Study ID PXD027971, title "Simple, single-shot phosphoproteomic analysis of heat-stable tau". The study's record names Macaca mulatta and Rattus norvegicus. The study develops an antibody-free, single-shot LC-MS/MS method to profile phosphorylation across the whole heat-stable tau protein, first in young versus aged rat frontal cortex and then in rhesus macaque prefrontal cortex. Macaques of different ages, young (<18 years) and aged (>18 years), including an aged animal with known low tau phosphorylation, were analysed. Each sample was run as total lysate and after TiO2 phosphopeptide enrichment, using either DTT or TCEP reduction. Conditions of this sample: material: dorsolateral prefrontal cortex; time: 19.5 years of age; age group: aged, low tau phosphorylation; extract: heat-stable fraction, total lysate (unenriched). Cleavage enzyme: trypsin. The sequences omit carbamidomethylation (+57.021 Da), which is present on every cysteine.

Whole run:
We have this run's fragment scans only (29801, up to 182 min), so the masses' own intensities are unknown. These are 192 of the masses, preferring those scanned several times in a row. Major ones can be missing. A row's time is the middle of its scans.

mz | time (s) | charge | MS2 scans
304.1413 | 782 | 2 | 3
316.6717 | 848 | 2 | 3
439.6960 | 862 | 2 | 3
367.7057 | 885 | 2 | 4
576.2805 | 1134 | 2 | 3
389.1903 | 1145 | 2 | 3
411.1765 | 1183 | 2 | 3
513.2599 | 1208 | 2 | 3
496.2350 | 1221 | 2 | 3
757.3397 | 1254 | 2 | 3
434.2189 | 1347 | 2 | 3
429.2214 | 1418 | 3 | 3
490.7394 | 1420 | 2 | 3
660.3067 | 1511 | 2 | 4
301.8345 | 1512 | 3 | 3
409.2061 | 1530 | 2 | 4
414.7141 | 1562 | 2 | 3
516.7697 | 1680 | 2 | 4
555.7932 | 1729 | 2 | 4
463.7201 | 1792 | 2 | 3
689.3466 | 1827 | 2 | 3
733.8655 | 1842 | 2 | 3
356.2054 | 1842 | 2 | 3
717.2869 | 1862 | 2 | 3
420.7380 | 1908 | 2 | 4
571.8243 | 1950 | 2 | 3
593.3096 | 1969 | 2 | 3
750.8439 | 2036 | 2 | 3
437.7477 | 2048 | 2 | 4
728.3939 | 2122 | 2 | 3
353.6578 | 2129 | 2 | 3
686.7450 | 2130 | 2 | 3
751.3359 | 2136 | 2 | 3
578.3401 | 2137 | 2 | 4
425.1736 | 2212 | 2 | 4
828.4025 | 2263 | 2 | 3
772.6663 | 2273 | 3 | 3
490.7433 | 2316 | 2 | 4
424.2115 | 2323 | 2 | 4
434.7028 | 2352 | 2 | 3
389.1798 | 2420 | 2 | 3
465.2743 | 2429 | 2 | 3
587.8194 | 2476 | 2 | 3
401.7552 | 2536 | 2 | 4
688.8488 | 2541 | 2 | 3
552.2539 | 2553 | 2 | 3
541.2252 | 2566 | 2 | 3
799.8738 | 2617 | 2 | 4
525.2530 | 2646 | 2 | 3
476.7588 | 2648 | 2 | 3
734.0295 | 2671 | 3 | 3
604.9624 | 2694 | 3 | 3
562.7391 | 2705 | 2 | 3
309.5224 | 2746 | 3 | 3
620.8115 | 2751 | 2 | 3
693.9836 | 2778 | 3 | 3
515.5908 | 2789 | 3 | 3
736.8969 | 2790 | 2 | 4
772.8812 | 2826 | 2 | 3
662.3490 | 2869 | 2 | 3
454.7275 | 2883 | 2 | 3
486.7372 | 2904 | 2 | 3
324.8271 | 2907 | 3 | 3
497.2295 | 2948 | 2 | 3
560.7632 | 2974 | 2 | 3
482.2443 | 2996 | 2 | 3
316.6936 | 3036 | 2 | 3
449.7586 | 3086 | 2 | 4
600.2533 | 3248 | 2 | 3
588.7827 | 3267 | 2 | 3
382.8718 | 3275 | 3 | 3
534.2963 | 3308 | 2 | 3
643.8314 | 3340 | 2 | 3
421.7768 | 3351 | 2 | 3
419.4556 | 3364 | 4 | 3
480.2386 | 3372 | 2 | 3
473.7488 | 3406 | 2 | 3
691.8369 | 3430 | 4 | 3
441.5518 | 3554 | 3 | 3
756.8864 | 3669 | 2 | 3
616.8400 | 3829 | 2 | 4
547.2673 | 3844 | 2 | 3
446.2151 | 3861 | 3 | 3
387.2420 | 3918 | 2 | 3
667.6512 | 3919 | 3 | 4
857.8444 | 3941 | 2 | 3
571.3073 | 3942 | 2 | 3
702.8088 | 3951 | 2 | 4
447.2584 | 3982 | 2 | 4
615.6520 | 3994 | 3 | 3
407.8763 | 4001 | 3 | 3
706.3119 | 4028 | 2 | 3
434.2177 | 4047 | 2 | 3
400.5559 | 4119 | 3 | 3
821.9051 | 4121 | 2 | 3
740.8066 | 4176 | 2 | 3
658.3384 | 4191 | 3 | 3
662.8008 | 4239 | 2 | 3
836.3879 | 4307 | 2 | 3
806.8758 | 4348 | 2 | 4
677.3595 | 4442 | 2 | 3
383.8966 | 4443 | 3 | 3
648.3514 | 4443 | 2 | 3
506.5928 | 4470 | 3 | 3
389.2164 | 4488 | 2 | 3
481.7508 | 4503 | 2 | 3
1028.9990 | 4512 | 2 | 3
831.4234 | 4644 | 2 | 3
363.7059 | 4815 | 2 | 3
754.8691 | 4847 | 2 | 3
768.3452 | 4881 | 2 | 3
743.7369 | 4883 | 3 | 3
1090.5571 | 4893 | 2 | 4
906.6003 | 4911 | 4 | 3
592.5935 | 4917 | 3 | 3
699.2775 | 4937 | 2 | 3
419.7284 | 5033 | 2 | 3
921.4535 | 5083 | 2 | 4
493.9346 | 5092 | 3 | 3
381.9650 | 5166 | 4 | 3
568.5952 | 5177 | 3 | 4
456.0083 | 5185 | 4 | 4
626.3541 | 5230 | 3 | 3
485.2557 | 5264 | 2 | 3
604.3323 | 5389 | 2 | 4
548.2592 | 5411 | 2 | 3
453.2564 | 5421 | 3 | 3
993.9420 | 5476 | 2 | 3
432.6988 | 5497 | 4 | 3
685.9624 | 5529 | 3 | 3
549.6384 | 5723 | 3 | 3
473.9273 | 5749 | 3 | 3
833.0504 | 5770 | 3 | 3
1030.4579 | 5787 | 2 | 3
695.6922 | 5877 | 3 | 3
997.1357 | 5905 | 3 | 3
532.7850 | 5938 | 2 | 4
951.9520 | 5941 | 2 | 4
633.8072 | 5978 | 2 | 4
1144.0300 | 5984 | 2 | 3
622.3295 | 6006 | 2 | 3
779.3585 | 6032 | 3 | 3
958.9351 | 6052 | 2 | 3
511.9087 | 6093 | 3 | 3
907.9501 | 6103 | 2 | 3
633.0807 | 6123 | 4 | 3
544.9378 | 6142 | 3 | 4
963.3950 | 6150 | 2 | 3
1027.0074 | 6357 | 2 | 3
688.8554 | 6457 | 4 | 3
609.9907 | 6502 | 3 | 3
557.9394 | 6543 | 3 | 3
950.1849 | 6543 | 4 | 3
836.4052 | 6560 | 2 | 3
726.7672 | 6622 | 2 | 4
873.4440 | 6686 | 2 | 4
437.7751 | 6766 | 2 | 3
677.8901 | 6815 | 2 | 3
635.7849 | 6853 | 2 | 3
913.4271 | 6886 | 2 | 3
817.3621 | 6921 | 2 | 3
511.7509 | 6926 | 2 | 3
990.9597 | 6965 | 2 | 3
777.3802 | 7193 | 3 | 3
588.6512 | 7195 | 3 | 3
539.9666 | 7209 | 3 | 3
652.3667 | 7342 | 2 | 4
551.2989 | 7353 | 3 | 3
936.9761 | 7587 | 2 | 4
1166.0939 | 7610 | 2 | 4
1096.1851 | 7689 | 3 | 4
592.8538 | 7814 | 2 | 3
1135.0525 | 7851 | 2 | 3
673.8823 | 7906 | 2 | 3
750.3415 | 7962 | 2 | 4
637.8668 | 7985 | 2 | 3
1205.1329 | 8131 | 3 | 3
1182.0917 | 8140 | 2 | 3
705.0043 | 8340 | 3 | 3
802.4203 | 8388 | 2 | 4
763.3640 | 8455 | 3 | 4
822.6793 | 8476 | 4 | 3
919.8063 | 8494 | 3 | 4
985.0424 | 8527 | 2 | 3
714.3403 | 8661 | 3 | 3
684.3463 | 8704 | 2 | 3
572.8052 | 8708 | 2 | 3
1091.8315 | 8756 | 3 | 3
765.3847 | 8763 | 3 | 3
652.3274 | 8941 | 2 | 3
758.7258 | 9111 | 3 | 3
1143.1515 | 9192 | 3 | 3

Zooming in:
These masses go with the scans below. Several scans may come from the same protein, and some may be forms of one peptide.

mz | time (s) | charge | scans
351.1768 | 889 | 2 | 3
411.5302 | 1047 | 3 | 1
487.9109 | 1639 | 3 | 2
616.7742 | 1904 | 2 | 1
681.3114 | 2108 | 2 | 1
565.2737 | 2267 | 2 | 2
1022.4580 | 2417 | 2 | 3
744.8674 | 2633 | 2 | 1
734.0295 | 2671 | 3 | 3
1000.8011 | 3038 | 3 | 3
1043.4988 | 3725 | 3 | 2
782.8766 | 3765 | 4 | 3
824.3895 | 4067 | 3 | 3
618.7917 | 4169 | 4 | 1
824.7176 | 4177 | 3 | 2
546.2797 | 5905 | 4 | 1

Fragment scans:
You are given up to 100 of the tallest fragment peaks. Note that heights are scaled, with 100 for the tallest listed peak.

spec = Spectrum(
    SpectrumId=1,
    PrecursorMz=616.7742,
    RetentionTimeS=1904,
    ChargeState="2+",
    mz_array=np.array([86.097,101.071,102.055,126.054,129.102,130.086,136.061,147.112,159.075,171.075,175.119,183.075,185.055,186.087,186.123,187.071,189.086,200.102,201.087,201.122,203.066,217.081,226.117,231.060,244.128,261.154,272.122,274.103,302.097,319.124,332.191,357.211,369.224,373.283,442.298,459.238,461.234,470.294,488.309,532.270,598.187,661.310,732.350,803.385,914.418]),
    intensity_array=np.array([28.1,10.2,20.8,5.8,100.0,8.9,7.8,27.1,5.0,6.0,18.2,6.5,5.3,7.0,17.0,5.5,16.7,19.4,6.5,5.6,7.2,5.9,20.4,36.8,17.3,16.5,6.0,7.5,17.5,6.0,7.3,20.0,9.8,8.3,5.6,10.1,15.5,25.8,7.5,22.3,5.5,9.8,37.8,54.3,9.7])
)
What each peak is:
- 147.112: y1
- 261.154: y2
- 332.191: y3
- 461.234: y4
- 532.270: y5
- 661.310: y6
- 732.350: y7
- 803.385: y8
- 231.060: b2
- 302.097: b3
- 129.102: y1-H2O
- 130.086: y1-NH3
- 244.128: y2-NH3
- 914.418: y9-NH3
- 203.066: a2
- 274.103: a3
- 159.075: int DA-CO
- 183.075: int AE-H2O
- 186.087: int AN
- 187.071: int DA
- 200.102: int AQ
- 201.087: int AE
- 272.122: int AAE
- 101.071: immonium Q
- 102.055: immonium E
Interpretation: DDAQAAEAEANK (confident, 99%)
Protein: Neuromodulin (EGK_11312, G7MKD0)

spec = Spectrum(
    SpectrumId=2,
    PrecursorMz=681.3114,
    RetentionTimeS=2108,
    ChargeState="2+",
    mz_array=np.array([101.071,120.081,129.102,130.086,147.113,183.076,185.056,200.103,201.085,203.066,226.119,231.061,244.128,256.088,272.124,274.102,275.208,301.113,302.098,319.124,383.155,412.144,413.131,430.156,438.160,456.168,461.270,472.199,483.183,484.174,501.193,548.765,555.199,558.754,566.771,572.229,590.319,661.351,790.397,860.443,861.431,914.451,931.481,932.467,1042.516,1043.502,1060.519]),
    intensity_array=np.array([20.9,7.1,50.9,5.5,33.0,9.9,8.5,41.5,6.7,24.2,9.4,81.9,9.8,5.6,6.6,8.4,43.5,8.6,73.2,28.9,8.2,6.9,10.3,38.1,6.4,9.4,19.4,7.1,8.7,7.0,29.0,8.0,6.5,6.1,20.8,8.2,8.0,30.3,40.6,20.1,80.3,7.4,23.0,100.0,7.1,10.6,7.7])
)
Relative to scan 1, this peptide measures about 129.07 Da heavier. Recurring here: that scan's b2, b3 and y1. Moved by the same mass: that scan's y3 to 461.270 (y4 here), y4 to 590.319 (y5 here), y5 to 661.351 (y6 here), y6 to 790.397 (y7 here), y7 to 861.431 (y8 here).
What each peak is:
- 147.113: y1
- 275.208: y2
- 461.270: y4
- 590.319: y5
- 661.351: y6
- 790.397: y7
- 861.431: y8
- 932.467: y9
- 1060.519: y10
- 231.061: b2
- 302.098: b3
- 430.156: b4
- 501.193: b5
- 572.229: b6
- 129.102: y1-H2O
- 130.086: y1-NH3
- 914.451: y9-H2O
- 1042.516: y10-H2O
- 1043.502: y10-NH3
- 412.144: b4-H2O
- 413.131: b4-NH3
- 483.183: b5-H2O
- 555.199: b6-NH3
- 203.066: a2
- 274.102: a3
- 183.076: int AE-H2O
- 200.103: int AQ
- 201.085: int AE
- 244.128: int N[+0.9840]K
- 272.124: int AAE
- 101.071: immonium Q
Interpretation: DDAQAAEAEAN[+0.9840]KK (confident, 99%)
Protein: Neuromodulin (EGK_11312, G7MKD0)

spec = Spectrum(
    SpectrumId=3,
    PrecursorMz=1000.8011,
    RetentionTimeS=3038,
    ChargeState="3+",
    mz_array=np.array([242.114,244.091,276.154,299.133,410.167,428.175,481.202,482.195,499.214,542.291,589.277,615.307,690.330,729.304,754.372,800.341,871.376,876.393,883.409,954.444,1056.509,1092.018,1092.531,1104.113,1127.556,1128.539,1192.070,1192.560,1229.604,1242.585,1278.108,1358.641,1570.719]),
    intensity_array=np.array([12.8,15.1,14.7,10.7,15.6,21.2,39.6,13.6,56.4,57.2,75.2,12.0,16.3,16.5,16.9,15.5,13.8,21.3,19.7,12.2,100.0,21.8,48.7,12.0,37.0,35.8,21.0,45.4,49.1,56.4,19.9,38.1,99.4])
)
What each peak is:
- 276.154: y2
- 589.277: y5
- 690.330: y6
- 876.393: y8
- 1229.604: y12
- 615.307: y12^2+
- 1358.641: y13
- 1570.719: y15
- 1056.509: y21^2+
- 1092.018: y22^2+
- 1127.556: y23^2+
- 1192.070: y24^2+
- 1242.585: y25^2+
- 1278.108: y26^2+
- 244.091: b3
- 428.175: b5-H2O
- 499.214: b6-H2O
- 729.304: b8-H2O
- 800.341: b9-H2O
- 871.376: b10-H2O
- 954.444: b21-H2O^2+
- 542.291: int PATGSK
Interpretation: GEGTTATEAAPATGSKPDEPGKAGETPSEEK (fairly confident, 90%)
Protein: Neuromodulin (EGK_11312, G7MKD0)

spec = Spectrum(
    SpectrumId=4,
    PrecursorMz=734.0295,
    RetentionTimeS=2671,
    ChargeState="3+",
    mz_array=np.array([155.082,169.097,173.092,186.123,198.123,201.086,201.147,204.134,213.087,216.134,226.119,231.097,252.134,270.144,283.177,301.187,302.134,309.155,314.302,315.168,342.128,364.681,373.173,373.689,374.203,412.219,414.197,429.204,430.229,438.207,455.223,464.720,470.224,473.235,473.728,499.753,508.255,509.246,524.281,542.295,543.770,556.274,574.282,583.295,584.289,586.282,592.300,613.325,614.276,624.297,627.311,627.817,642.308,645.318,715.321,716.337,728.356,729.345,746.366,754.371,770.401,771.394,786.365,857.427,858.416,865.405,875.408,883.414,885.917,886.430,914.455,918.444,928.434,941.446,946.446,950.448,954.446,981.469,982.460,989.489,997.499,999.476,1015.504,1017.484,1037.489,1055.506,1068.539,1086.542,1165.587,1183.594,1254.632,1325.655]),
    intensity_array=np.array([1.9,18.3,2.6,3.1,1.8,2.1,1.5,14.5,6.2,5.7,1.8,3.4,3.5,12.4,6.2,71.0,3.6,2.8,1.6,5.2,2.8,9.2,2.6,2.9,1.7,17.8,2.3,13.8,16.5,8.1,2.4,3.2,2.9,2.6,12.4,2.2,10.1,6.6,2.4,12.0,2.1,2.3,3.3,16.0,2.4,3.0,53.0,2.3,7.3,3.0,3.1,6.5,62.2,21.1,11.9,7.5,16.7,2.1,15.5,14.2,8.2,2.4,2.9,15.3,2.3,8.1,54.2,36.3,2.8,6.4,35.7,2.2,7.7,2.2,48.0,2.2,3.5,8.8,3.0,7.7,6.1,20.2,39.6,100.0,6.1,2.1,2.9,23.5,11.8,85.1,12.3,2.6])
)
What each peak is:
- 204.134: y2
- 301.187: y3
- 430.229: y4
- 642.308: y6
- 770.401: y7
- 857.427: y8
- 914.455: y9
- 1015.504: y10
- 508.255: y10^2+
- 1086.542: y11
- 543.770: y11^2+
- 1183.594: y12
- 592.300: y12^2+
- 1254.632: y13
- 627.817: y13^2+
- 1325.655: y14
- 186.123: b2
- 315.168: b3
- 473.235: b5
- 574.282: b6
- 645.318: b7
- 746.366: b8
- 373.689: b8^2+
- 875.408: b9
- 438.207: b9^2+
- 946.446: b10
- 473.728: b10^2+
- 1017.484: b11
- 509.246: b11^2+
- 950.448: b20^2+
- 283.177: y3-H2O
- 412.219: y4-H2O
- 624.297: y6-H2O
- 997.499: y10-H2O
- 1068.539: y11-H2O
- 1165.587: y12-H2O
- 583.295: y12-H2O^2+
- 169.097: b2-NH3
- 455.223: b5-H2O
- 556.274: b6-H2O
- 627.311: b7-H2O
- 729.345: b8-NH3
- 364.681: b8-H2O^2+
- 429.204: b9-H2O^2+
- 928.434: b10-H2O
- 464.720: b10-H2O^2+
- 999.476: b11-H2O
- 584.289: b13-H2O^2+
- 941.446: b20-H2O^2+
- 918.444: a10
- 989.489: a11
- 728.356: precursor-NH3^3+
- 155.082: int PG
- 173.092: int TA
- 198.123: int SK-H2O
- 201.086: int EA
- 213.087: int PD
- 216.134: int SK
- 231.097: int TE
- 252.134: int PAT-H2O
- 270.144: int PAT
- 302.134: int ATE
- 342.128: int PDE
- 373.173: int ATEA
- 374.203: int TGSK
- 414.197: int PATGS
- 470.224: int KPDE
- 542.295: int PATGSK
Interpretation: KGEGTTATEAAPATGSKPDEPGK (confident, 99%)
Protein: Neuromodulin (EGK_11312, G7MKD0)

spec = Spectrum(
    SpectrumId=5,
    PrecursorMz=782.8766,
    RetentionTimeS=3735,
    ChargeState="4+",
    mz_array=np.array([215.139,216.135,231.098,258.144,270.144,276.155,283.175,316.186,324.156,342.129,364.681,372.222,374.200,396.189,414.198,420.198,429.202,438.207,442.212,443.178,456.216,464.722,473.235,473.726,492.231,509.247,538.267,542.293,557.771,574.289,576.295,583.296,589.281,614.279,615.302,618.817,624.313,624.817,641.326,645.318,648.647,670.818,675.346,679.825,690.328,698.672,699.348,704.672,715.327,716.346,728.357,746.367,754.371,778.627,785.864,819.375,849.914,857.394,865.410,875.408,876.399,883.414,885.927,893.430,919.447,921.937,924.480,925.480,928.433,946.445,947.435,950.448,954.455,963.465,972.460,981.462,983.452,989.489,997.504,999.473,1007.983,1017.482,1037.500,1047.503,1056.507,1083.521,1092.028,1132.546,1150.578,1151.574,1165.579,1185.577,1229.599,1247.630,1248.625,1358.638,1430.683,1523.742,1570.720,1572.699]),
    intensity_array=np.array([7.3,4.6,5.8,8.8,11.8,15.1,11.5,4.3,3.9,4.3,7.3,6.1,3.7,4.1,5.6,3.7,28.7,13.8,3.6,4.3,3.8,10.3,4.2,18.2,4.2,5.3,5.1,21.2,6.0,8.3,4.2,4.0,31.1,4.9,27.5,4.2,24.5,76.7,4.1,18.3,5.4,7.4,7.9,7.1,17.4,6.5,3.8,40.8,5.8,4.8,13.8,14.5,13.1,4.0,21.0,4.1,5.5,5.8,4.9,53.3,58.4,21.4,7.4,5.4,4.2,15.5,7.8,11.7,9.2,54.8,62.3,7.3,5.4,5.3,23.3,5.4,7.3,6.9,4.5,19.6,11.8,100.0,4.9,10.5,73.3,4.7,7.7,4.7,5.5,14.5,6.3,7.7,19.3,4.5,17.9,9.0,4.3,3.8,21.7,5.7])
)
Compared with scan 3, this peptide measures about 128.10 Da heavier. Shared peaks include scan 3's y6, y8, y12, y12^2+, y13, y15, y21^2+ and y22^2+.
What each peak is:
- 276.155: y2
- 492.231: y4
- 589.281: y5
- 690.328: y6
- 819.375: y7
- 876.399: y8
- 947.435: y9
- 538.267: y10^2+
- 1132.546: y11
- 1229.599: y12
- 615.302: y12^2+
- 1358.638: y13
- 679.825: y13^2+
- 1570.720: y15
- 785.864: y15^2+
- 849.914: y16^2+
- 893.430: y17^2+
- 921.937: y18^2+
- 972.460: y19^2+
- 648.647: y19^3+
- 1007.983: y20^2+
- 1056.507: y21^2+
- 704.672: y21^3+
- 1092.028: y22^2+
- 728.357: y22^3+
- 473.235: b5
- 574.289: b6
- 645.318: b7
- 746.367: b8
- 875.408: b9
- 438.207: b9^2+
- 946.445: b10
- 473.726: b10^2+
- 1017.482: b11
- 509.247: b11^2+
- 557.771: b12^2+
- 1185.577: b13
- 1430.683: b16
- 885.927: b19^2+
- 950.448: b20^2+
- 258.144: y2-H2O
- 670.818: y13-H2O^2+
- 963.465: y19-H2O^2+
- 1047.503: y21-H2O^2+
- 1083.521: y22-NH3^2+
- 364.681: b8-H2O^2+
- 857.394: b9-H2O
- 429.202: b9-H2O^2+
- 928.433: b10-H2O
- 464.722: b10-H2O^2+
- 999.473: b11-H2O
- 989.489: a11
- 778.627: precursor-NH3^4+
- 216.135: int SK
- 231.098: int TE
- 270.144: int PAT
- 283.175: int PGK
- 342.129: int PDE
- 374.200: int TGSK
- 414.198: int PATGS
- 443.178: int PSEE
- 542.293: int PATGSK
Interpretation: KGEGTTATEAAPATGSKPDEPGKAGETPSEEK (confident, 99%)
Protein: Neuromodulin (EGK_11312, G7MKD0)

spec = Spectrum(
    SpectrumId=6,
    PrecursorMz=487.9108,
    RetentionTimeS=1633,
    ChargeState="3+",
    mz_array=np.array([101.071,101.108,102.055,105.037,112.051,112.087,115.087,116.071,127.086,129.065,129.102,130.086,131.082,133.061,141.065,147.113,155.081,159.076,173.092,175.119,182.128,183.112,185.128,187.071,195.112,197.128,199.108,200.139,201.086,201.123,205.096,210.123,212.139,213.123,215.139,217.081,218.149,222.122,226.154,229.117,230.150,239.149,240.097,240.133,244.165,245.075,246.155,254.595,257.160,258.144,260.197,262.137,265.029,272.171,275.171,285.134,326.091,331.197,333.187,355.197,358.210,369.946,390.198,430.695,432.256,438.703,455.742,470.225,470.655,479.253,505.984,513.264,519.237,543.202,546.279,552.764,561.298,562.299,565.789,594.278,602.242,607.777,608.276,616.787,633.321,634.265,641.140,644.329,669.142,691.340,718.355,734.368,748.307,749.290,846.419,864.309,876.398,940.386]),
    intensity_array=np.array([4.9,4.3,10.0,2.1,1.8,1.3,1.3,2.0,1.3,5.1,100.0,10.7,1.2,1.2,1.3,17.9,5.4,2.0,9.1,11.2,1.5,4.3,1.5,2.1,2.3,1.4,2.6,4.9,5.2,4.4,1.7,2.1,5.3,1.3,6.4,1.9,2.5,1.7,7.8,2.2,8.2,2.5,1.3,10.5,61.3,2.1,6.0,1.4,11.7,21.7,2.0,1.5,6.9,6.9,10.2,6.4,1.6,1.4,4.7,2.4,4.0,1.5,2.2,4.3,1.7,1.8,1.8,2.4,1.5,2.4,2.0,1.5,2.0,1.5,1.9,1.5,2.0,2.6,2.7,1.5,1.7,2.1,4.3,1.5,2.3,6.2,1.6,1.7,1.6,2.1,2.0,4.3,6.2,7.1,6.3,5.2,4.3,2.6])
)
What each peak is:
- 147.113: y1
- 275.171: y2
- 390.198: y3
- 519.237: y4
- 634.265: y5
- 748.307: y6
- 876.398: y7
- 438.703: y7^2+
- 552.764: y9^2+
- 616.787: y10^2+
- 230.150: b2
- 358.210: b3
- 594.278: b10^2+
- 129.102: y1-H2O
- 130.086: y1-NH3
- 257.160: y2-H2O
- 258.144: y2-NH3
- 607.777: y10-H2O^2+
- 608.276: y10-NH3^2+
- 212.139: b2-H2O
- 213.123: b2-NH3
- 101.071: immonium Q
- 101.108: immonium K
- 102.055: immonium E
Interpretation: TKQVEKNDEDQK (confident, 99%)
Protein: a variant or close relative of Neuromodulin (EGK_11312, G7MKD0)

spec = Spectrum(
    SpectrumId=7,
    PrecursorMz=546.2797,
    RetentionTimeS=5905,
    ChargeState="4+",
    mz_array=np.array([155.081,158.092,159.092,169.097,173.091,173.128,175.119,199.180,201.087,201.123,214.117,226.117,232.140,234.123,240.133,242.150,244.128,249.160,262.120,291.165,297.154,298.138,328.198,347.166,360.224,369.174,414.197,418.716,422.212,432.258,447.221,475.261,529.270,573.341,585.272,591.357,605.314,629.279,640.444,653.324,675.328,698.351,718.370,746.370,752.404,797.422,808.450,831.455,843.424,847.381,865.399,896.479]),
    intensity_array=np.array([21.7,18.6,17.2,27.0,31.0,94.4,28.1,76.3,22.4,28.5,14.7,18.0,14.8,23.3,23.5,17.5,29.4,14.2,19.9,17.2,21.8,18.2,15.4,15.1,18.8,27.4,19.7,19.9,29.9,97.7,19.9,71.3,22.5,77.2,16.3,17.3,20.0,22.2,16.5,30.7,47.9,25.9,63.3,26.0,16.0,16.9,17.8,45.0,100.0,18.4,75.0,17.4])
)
What each peak is:
- 360.224: y4
- 675.328: y7
- 746.370: y8
- 843.424: y9
- 422.212: y9^2+
- 414.197: b4
- 653.324: b7
- 752.404: b8
- 201.123: y2-NH3
Interpretation: QADVPAAVTAAAATTPAAEDAAAK (fairly confident, 90%)
Protein: Neuromodulin (EGK_11312, G7MKD0)

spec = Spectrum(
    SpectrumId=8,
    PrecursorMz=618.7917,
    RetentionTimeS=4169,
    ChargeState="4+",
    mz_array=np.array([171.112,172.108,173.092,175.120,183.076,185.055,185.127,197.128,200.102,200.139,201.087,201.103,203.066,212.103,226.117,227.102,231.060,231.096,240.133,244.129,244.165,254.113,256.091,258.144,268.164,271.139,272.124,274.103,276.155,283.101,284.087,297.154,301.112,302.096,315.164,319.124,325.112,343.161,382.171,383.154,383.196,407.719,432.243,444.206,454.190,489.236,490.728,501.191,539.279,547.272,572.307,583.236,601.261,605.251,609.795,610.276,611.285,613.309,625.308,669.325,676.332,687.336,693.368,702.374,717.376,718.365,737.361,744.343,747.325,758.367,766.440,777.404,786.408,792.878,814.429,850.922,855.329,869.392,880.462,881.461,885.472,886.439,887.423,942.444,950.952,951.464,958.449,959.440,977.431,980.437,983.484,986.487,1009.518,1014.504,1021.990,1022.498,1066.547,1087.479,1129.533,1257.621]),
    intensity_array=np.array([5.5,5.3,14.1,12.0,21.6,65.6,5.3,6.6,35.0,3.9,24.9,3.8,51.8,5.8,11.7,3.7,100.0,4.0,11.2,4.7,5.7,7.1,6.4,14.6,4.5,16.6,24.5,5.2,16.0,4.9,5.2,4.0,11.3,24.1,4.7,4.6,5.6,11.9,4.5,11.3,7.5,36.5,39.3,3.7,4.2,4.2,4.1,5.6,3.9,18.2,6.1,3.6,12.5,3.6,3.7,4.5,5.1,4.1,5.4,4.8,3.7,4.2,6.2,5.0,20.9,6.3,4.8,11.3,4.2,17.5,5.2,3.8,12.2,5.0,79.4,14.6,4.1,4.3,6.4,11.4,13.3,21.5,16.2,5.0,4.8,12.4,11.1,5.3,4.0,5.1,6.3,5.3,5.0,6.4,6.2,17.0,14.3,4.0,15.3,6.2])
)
Compared with scan 2, the neutral mass is about 1110.53 Da heavier. Shared peaks include that scan's b2, b3 and b5. Moved by the same mass: scan 2's y1 to 1257.621 (y12 here).
What each peak is:
- 276.155: y2
- 432.243: y4
- 547.272: y5
- 717.376: y7
- 814.429: y8
- 407.719: y8^2+
- 885.472: y9
- 1014.504: y10
- 1129.533: y11
- 1257.621: y12
- 693.368: y13^2+
- 786.408: y15^2+
- 850.922: y16^2+
- 886.439: y17^2+
- 950.952: y18^2+
- 986.487: y19^2+
- 1021.990: y20^2+
- 231.060: b2
- 302.096: b3
- 501.191: b5
- 258.144: y2-H2O
- 777.404: y15-H2O^2+
- 942.444: y18-NH3^2+
- 284.087: b3-H2O
- 869.392: b17-H2O^2+
- 203.066: a2
- 274.103: a3
- 171.112: int VA
- 172.108: int AQ-CO
- 173.092: int AE-CO
- 183.076: int AE-H2O
- 197.128: int PV
- 200.102: int AQ
- 201.087: int AE
- 244.129: int N[+0.9840]K
- 254.113: int AAE-H2O
- 268.164: int APV
- 271.139: int AQA
- 272.124: int AAE
- 315.164: int AN[+0.9840]K
- 343.161: int AAEA
- 444.206: int EAN[+0.9840]K
- 539.279: int PVADGV
- 201.103: int AQ 13C
Interpretation: DDAQAAEAEAN[+0.9840]KKDEAPVADGVEK (fairly confident, 95%)
Protein: Neuromodulin (EGK_11312, G7MKD0)

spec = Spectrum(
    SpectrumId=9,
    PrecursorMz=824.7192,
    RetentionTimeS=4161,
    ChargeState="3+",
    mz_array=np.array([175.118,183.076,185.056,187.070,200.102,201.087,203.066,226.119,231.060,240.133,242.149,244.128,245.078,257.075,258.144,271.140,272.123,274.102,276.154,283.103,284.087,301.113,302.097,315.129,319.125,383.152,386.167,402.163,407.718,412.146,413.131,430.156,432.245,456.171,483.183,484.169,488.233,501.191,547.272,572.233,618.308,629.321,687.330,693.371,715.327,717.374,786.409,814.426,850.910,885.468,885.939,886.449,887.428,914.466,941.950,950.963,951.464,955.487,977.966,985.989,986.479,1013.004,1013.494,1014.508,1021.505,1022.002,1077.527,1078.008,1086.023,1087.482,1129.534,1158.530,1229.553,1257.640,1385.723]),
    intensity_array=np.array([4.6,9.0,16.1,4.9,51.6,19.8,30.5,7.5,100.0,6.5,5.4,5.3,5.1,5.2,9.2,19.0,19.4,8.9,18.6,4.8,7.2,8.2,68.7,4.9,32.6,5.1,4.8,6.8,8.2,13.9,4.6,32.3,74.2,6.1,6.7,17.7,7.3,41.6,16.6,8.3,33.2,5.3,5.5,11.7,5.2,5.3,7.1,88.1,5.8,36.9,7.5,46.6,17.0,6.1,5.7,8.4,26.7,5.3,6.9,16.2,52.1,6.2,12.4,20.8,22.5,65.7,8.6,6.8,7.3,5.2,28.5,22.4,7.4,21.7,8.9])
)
The same neutral mass as scan 8, at another charge and at about the same time. The peaks in common include that scan's y12, y13^2+, y15^2+, y16^2+, y17^2+, y18^2+, y19^2+ and y20^2+.
What each peak is:
- 276.154: y2
- 432.245: y4
- 547.272: y5
- 618.308: y6
- 717.374: y7
- 814.426: y8
- 407.718: y8^2+
- 885.468: y9
- 1014.508: y10
- 1129.534: y11
- 1257.640: y12
- 629.321: y12^2+
- 1385.723: y13
- 693.371: y13^2+
- 786.409: y15^2+
- 850.910: y16^2+
- 886.449: y17^2+
- 950.963: y18^2+
- 986.479: y19^2+
- 1022.002: y20^2+
- 1086.023: y21^2+
- 231.060: b2
- 302.097: b3
- 430.156: b4
- 501.191: b5
- 572.233: b6
- 258.144: y2-H2O
- 941.950: y18-H2O^2+
- 977.966: y19-NH3^2+
- 1013.004: y20-H2O^2+
- 1013.494: y20-NH3^2+
- 1077.527: y21-NH3^2+
- 284.087: b3-H2O
- 412.146: b4-H2O
- 413.131: b4-NH3
- 483.183: b5-H2O
- 484.169: b5-NH3
- 203.066: a2
- 274.102: a3
- 402.163: a4
- 183.076: int AE-H2O
- 187.070: int DA
- 200.102: int AQ
- 201.087: int AE
- 244.128: int N[+0.9840]K
- 245.078: int DE
- 271.140: int AQA
- 272.123: int AAE
- 315.129: int DAQ
- 386.167: int DAQA
Interpretation: DDAQAAEAEAN[+0.9840]KKDEAPVADGVEK (fairly confident, 95%)
Protein: Neuromodulin (EGK_11312, G7MKD0)

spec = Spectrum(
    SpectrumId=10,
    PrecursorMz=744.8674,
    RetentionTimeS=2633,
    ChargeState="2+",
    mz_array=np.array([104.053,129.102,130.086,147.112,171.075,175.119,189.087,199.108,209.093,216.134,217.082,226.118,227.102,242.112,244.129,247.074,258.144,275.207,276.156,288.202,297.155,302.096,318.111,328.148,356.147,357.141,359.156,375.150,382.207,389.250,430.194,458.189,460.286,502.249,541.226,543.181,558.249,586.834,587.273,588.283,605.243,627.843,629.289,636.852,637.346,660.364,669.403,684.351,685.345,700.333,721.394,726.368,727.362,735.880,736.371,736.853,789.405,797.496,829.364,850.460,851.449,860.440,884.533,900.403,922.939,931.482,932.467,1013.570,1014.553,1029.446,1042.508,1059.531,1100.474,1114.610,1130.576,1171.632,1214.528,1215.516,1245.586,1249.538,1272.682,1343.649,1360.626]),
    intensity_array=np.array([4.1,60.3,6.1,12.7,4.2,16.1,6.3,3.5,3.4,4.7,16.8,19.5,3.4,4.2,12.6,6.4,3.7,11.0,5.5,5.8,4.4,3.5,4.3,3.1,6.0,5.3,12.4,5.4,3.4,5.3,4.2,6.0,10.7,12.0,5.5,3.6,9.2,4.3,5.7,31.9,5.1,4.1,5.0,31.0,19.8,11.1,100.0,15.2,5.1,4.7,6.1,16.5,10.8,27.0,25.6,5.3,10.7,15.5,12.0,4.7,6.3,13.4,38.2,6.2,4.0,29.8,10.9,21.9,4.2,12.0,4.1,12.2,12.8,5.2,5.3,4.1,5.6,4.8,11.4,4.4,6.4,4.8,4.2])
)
What each peak is:
- 147.112: y1
- 275.207: y2
- 389.250: y3
- 460.286: y4
- 660.364: y6
- 789.405: y7
- 860.440: y8
- 931.482: y9
- 1059.531: y10
- 1130.576: y11
- 1245.586: y12
- 1360.626: y13
- 244.129: b2
- 359.156: b3
- 430.194: b4
- 558.249: b5
- 629.289: b6
- 700.333: b7
- 829.364: b8
- 900.403: b9
- 1029.446: b10
- 1100.474: b11
- 1214.528: b12
- 129.102: y1-H2O
- 130.086: y1-NH3
- 1042.508: y10-NH3
- 226.118: b2-H2O
- 227.102: b2-NH3
- 541.226: b5-NH3
- 216.134: a2
- 302.096: int DDA
Interpretation: KDDAQAAEAEANKK (confident, 99%)
Protein: Neuromodulin (EGK_11312, G7MKD0)
Probable second peptide in the scan: TDTGTESKPQGVIR (2+), giving y1 175.119, b2 217.082, y2 288.202, b4 375.150, b6 605.243, y6 669.403, y7 797.496, y8 884.533, y9 1013.570, y11 1171.632, y12 1272.682

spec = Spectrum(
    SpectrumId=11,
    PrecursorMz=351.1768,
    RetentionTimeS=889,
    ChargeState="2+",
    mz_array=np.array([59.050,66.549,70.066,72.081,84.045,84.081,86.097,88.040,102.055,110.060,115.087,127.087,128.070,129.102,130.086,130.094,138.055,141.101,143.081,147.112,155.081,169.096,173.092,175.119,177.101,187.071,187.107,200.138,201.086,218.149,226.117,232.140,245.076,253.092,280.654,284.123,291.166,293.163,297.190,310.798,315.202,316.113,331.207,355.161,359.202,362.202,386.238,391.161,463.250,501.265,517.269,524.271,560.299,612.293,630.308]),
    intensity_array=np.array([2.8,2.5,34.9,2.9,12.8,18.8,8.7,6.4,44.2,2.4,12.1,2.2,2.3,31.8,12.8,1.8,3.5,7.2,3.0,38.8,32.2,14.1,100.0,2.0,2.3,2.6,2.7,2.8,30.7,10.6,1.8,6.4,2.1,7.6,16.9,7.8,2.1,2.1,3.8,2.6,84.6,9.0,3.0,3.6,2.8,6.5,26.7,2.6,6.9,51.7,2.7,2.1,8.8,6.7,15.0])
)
What each peak is:
- 147.112: y1
- 218.149: y2
- 315.202: y3
- 386.238: y4
- 501.265: y5
- 630.308: y6
- 201.086: b2
- 316.113: b3
- 129.102: y1-H2O
- 130.086: y1-NH3
- 200.138: y2-H2O
- 297.190: y3-H2O
- 612.293: y6-H2O
- 173.092: a2
- 141.101: int AP-CO
- 169.096: int AP
- 187.071: int DA
- 245.076: int ED
- 284.123: int DAP
- 355.161: int DAPA
- 70.066: immonium P
- 84.045: immonium E-H2O
- 84.081: immonium K-NH3
- 88.040: immonium D
- 102.055: immonium E
Interpretation: AEDAPAK (confident, 99%)
Protein: Neuromodulin (EGK_11312, G7MKD0)

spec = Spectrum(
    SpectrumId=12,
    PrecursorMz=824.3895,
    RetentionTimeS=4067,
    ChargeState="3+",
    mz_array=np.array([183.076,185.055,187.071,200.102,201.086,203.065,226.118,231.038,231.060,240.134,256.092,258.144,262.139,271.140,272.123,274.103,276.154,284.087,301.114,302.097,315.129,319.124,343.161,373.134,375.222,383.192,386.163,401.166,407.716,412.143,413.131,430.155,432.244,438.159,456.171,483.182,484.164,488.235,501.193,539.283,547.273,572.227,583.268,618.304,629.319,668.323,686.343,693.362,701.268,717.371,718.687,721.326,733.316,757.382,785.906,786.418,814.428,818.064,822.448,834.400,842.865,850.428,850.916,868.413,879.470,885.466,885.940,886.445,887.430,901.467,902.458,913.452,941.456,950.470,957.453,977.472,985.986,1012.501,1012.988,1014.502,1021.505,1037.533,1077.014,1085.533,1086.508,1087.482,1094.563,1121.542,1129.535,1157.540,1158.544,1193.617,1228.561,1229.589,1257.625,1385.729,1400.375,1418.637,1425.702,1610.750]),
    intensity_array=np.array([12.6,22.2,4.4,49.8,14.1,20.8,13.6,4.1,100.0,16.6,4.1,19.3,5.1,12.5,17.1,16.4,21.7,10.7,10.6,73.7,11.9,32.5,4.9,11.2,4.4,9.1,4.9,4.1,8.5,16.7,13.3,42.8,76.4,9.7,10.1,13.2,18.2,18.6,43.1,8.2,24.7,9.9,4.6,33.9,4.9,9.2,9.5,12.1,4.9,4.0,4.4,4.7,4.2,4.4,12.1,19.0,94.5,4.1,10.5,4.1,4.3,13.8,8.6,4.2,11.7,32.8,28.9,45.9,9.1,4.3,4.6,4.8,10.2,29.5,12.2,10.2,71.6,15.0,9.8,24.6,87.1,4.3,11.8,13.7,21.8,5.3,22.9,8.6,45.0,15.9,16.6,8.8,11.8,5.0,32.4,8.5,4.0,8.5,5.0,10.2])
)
Against scan 9, the neutral mass is about 0.99 Da lighter. Shared peaks include scan 9's y8^2+, y9, y10, y11, y12, y12^2+, y13 and y13^2+. Moved by the same mass, divided by the ion's charge: that scan's y15^2+ to 785.906, y16^2+ to 850.428, y17^2+ to 885.940, y18^2+ to 950.470, y19^2+ to 985.986.
What each peak is:
- 276.154: y2
- 375.222: y3
- 432.244: y4
- 547.273: y5
- 618.304: y6
- 717.371: y7
- 814.428: y8
- 407.716: y8^2+
- 885.466: y9
- 1014.502: y10
- 1129.535: y11
- 1257.625: y12
- 629.319: y12^2+
- 1385.729: y13
- 693.362: y13^2+
- 785.906: y15^2+
- 850.428: y16^2+
- 885.940: y17^2+
- 950.470: y18^2+
- 985.986: y19^2+
- 1021.505: y20^2+
- 1085.533: y21^2+
- 231.060: b2
- 302.097: b3
- 430.155: b4
- 501.193: b5
- 572.227: b6
- 701.268: b7
- 258.144: y2-H2O
- 941.456: y18-H2O^2+
- 977.472: y19-NH3^2+
- 1012.501: y20-H2O^2+
- 1012.988: y20-NH3^2+
- 1077.014: y21-NH3^2+
- 284.087: b3-H2O
- 412.143: b4-H2O
- 413.131: b4-NH3
- 483.182: b5-H2O
- 484.164: b5-NH3
- 203.065: a2
- 274.103: a3
- 183.076: int AE-H2O
- 187.071: int DA
- 200.102: int AQ
- 201.086: int AE
- 271.140: int AQA
- 272.123: int AAE
- 315.129: int DAQ
- 343.161: int AAEA
- 383.192: int PVAD
- 386.163: int DAQA
- 401.166: int AEAE
- 539.283: int PVADGV
- 886.445: y17^2+ 13C
Interpretation: DDAQAAEAEANKKDEAPVADGVEK (confident, 99%)
Protein: Neuromodulin (EGK_11312, G7MKD0)

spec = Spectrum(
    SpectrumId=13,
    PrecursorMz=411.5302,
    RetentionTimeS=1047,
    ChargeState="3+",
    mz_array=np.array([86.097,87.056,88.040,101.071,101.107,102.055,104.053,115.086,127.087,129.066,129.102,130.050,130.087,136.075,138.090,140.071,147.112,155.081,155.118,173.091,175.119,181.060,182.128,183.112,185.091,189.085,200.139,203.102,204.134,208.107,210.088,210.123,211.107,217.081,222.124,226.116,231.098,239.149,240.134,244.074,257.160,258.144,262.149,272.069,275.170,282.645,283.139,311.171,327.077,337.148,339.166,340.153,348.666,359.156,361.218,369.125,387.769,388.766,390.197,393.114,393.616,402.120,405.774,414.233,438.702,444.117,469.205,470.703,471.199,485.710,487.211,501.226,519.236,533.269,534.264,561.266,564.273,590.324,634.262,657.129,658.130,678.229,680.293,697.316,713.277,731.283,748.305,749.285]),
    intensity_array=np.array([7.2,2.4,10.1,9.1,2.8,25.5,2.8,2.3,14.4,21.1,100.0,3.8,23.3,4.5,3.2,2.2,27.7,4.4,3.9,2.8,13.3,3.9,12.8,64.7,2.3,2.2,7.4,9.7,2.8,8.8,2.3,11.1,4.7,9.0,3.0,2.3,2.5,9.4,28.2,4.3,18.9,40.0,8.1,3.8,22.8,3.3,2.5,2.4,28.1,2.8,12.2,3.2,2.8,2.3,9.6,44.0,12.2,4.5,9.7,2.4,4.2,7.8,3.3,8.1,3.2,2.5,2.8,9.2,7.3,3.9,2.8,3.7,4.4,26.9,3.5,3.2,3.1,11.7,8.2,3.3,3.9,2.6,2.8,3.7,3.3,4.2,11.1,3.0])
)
Compared with scan 6, the neutral mass is about 229.14 Da lighter. Recurring here: scan 6's y1, y2, y3, y4, y5, y6 and y7^2+.
What each peak is:
- 147.112: y1
- 275.170: y2
- 138.090: y2^2+
- 390.197: y3
- 519.236: y4
- 634.262: y5
- 748.305: y6
- 438.702: y7^2+
- 129.102: y1-H2O
- 130.087: y1-NH3
- 257.160: y2-H2O
- 258.144: y2-NH3
- 501.226: y4-H2O
- 731.283: y6-NH3
- 210.123: b2-H2O
- 211.107: b2-NH3
- 339.166: b3-H2O
- 340.153: b3-NH3
- 697.316: b6-NH3
- 348.666: b6-H2O^2+
- 470.703: b8-H2O^2+
- 471.199: b8-NH3^2+
- 101.071: a1
- 200.139: a2
- 487.211: int EKND
- 87.056: immonium N
- 88.040: immonium D
- 101.107: immonium K
- 102.055: immonium E
Interpretation: QVEKNDEDQK (confident, 99%)
Protein: a variant or close relative of Neuromodulin (EGK_11312, G7MKD0)

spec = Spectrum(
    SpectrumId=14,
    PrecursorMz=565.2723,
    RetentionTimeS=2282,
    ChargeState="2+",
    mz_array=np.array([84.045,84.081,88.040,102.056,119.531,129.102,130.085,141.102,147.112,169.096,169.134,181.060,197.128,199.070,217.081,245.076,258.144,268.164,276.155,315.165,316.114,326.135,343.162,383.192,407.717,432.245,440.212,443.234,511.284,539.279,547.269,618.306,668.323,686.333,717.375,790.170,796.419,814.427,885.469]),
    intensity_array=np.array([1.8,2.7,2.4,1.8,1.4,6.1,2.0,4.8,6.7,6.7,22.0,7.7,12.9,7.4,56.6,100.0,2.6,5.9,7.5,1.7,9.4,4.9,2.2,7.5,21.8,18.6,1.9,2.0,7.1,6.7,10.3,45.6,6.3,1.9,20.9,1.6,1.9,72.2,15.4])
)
Relative to scan 12, this peptide measures about 1341.62 Da lighter. The peaks in common include scan 12's y2, y4, y5, y6, y7, y8, y8^2+ and y9.
What each peak is:
- 147.112: y1
- 276.155: y2
- 432.245: y4
- 547.269: y5
- 618.306: y6
- 717.375: y7
- 814.427: y8
- 407.717: y8^2+
- 885.469: y9
- 443.234: y9^2+
- 245.076: b2
- 316.114: b3
- 129.102: y1-H2O
- 130.085: y1-NH3
- 258.144: y2-H2O
- 796.419: y8-H2O
- 88.040: a1
- 217.081: a2
- 141.102: int AP-CO
- 169.096: int AP
- 169.134: int PV-CO
- 197.128: int PV
- 268.164: int APV
- 343.162: int VADG
- 383.192: int PVAD
- 440.212: int PVADG
- 539.279: int PVADGV
- 84.045: immonium E-H2O
- 84.081: immonium K-NH3
- 102.056: immonium E
Interpretation: DEAPVADGVEK (confident, 99%)
Protein: Neuromodulin (EGK_11312, G7MKD0)

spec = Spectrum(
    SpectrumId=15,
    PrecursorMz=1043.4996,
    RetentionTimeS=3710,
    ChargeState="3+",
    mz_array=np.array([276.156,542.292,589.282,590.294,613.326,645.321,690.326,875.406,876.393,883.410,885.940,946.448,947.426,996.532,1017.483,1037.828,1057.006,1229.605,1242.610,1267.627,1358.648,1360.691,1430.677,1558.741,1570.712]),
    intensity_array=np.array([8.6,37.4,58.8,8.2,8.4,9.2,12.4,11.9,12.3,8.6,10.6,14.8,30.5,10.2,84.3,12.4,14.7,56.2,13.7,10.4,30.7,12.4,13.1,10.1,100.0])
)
Same neutral mass as scan 5, at another charge and at about the same time. Recurring here: scan 5's y2, y5, y6, y8, y9, y12, y13 and y15.
What each peak is:
- 276.156: y2
- 589.282: y5
- 690.326: y6
- 876.393: y8
- 947.426: y9
- 1229.605: y12
- 1358.648: y13
- 1570.712: y15
- 1242.610: y25^2+
- 645.321: b7
- 875.406: b9
- 946.448: b10
- 1017.483: b11
- 1430.677: b16
- 1558.741: b17
- 885.940: b19^2+
- 1037.828: precursor-NH3^3+
- 542.292: int PATGSK
Interpretation: KGEGTTATEAAPATGSKPDEPGKAGETPSEEK (fairly confident, 90%)
Protein: Neuromodulin (EGK_11312, G7MKD0)

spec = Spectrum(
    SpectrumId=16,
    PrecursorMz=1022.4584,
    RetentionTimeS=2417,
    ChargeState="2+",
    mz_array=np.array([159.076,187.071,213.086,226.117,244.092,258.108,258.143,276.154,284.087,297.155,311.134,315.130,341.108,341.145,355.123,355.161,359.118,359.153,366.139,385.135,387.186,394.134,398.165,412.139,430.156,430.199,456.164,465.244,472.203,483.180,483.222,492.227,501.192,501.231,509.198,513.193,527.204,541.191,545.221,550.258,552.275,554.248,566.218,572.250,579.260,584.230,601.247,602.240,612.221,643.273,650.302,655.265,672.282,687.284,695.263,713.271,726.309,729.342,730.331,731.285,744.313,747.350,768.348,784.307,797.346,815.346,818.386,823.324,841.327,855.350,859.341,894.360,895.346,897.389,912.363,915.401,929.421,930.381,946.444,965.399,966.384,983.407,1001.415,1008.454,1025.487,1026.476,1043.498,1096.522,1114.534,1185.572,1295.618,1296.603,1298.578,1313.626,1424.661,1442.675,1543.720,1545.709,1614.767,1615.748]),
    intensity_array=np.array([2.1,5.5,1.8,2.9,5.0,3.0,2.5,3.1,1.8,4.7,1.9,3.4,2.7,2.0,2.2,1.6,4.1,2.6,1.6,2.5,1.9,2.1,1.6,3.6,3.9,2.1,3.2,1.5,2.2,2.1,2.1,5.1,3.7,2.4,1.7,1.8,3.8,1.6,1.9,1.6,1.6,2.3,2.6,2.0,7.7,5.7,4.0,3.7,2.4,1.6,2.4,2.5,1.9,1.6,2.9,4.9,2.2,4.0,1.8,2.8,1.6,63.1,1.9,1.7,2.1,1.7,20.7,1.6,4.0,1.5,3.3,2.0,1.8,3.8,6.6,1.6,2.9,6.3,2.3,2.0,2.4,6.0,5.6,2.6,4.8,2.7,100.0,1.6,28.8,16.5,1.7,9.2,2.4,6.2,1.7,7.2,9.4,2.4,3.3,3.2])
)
What each peak is:
- 276.154: y2
- 492.227: y4
- 579.260: y5
- 650.302: y6
- 747.350: y7
- 818.386: y8
- 946.444: y9
- 1043.498: y10
- 1114.534: y11
- 1185.572: y12
- 1313.626: y13
- 1442.675: y14
- 1543.720: y15
- 1614.767: y16
- 929.421: y19^2+
- 187.071: b2
- 244.092: b3
- 359.118: b4
- 430.156: b5
- 501.192: b6
- 602.240: b7
- 731.285: b8
- 859.341: b9
- 930.381: b10
- 1001.415: b11
- 258.143: y2-H2O
- 387.186: y3-H2O
- 729.342: y7-H2O
- 1025.487: y10-H2O
- 1026.476: y10-NH3
- 1096.522: y11-H2O
- 1295.618: y13-H2O
- 1296.603: y13-NH3
- 1424.661: y14-H2O
- 341.108: b4-H2O
- 483.180: b6-H2O
- 584.230: b7-H2O
- 713.271: b8-H2O
- 841.327: b9-H2O
- 912.363: b10-H2O
- 983.407: b11-H2O
- 159.076: a2
- 226.117: int PQ
- 258.108: int EQ
- 297.155: int APQ
- 315.130: int GDAA
- 341.145: int TEQ-H2O
- 359.153: int TEQ
- 465.244: int PQAPA
- 472.203: int PASSE
- 552.275: int PQAPAS
- 601.247: int PASSEE
Interpretation: GEGDAATEQAAPQAPASSEEK (confident, 99%)
Protein: Neuromodulin (EGK_11312, G7MKD0)

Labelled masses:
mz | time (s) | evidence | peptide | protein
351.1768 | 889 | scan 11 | AEDAPAK | Neuromodulin (G7MKD0)
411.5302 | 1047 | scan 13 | QVEKNDEDQK | a variant or close relative of Neuromodulin (G7MKD0)
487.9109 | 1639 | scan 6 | TKQVEKNDEDQK | a variant or close relative of Neuromodulin (G7MKD0)
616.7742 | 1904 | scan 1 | DDAQAAEAEANK | Neuromodulin (G7MKD0)
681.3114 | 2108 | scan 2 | DDAQAAEAEAN[+0.9840]KK | Neuromodulin (G7MKD0)
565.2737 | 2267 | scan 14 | DEAPVADGVEK | Neuromodulin (G7MKD0)
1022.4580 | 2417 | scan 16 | GEGDAATEQAAPQAPASSEEK | Neuromodulin (G7MKD0)
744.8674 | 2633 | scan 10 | KDDAQAAEAEANKK | Neuromodulin (G7MKD0)
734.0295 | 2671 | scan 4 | KGEGTTATEAAPATGSKPDEPGK | Neuromodulin (G7MKD0)
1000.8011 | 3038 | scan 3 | GEGTTATEAAPATGSKPDEPGKAGETPSEEK | Neuromodulin (G7MKD0)
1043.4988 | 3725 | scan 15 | KGEGTTATEAAPATGSKPDEPGKAGETPSEEK | Neuromodulin (G7MKD0)
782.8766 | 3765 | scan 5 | KGEGTTATEAAPATGSKPDEPGKAGETPSEEK | Neuromodulin (G7MKD0)
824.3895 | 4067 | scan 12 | DDAQAAEAEANKKDEAPVADGVEK | Neuromodulin (G7MKD0)
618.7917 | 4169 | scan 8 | DDAQAAEAEAN[+0.9840]KKDEAPVADGVEK | Neuromodulin (G7MKD0)
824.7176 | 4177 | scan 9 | DDAQAAEAEAN[+0.9840]KKDEAPVADGVEK | Neuromodulin (G7MKD0)
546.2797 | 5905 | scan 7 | QADVPAAVTAAAATTPAAEDAAAK | Neuromodulin (G7MKD0)

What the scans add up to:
- Scans 1, 2, 3, 4, 5, 6, 7, 8, 9, 10, 11, 12, 13, 14, 15 and 16: 13 peptides of Neuromodulin (EGK_11312, G7MKD0) or of its close relatives.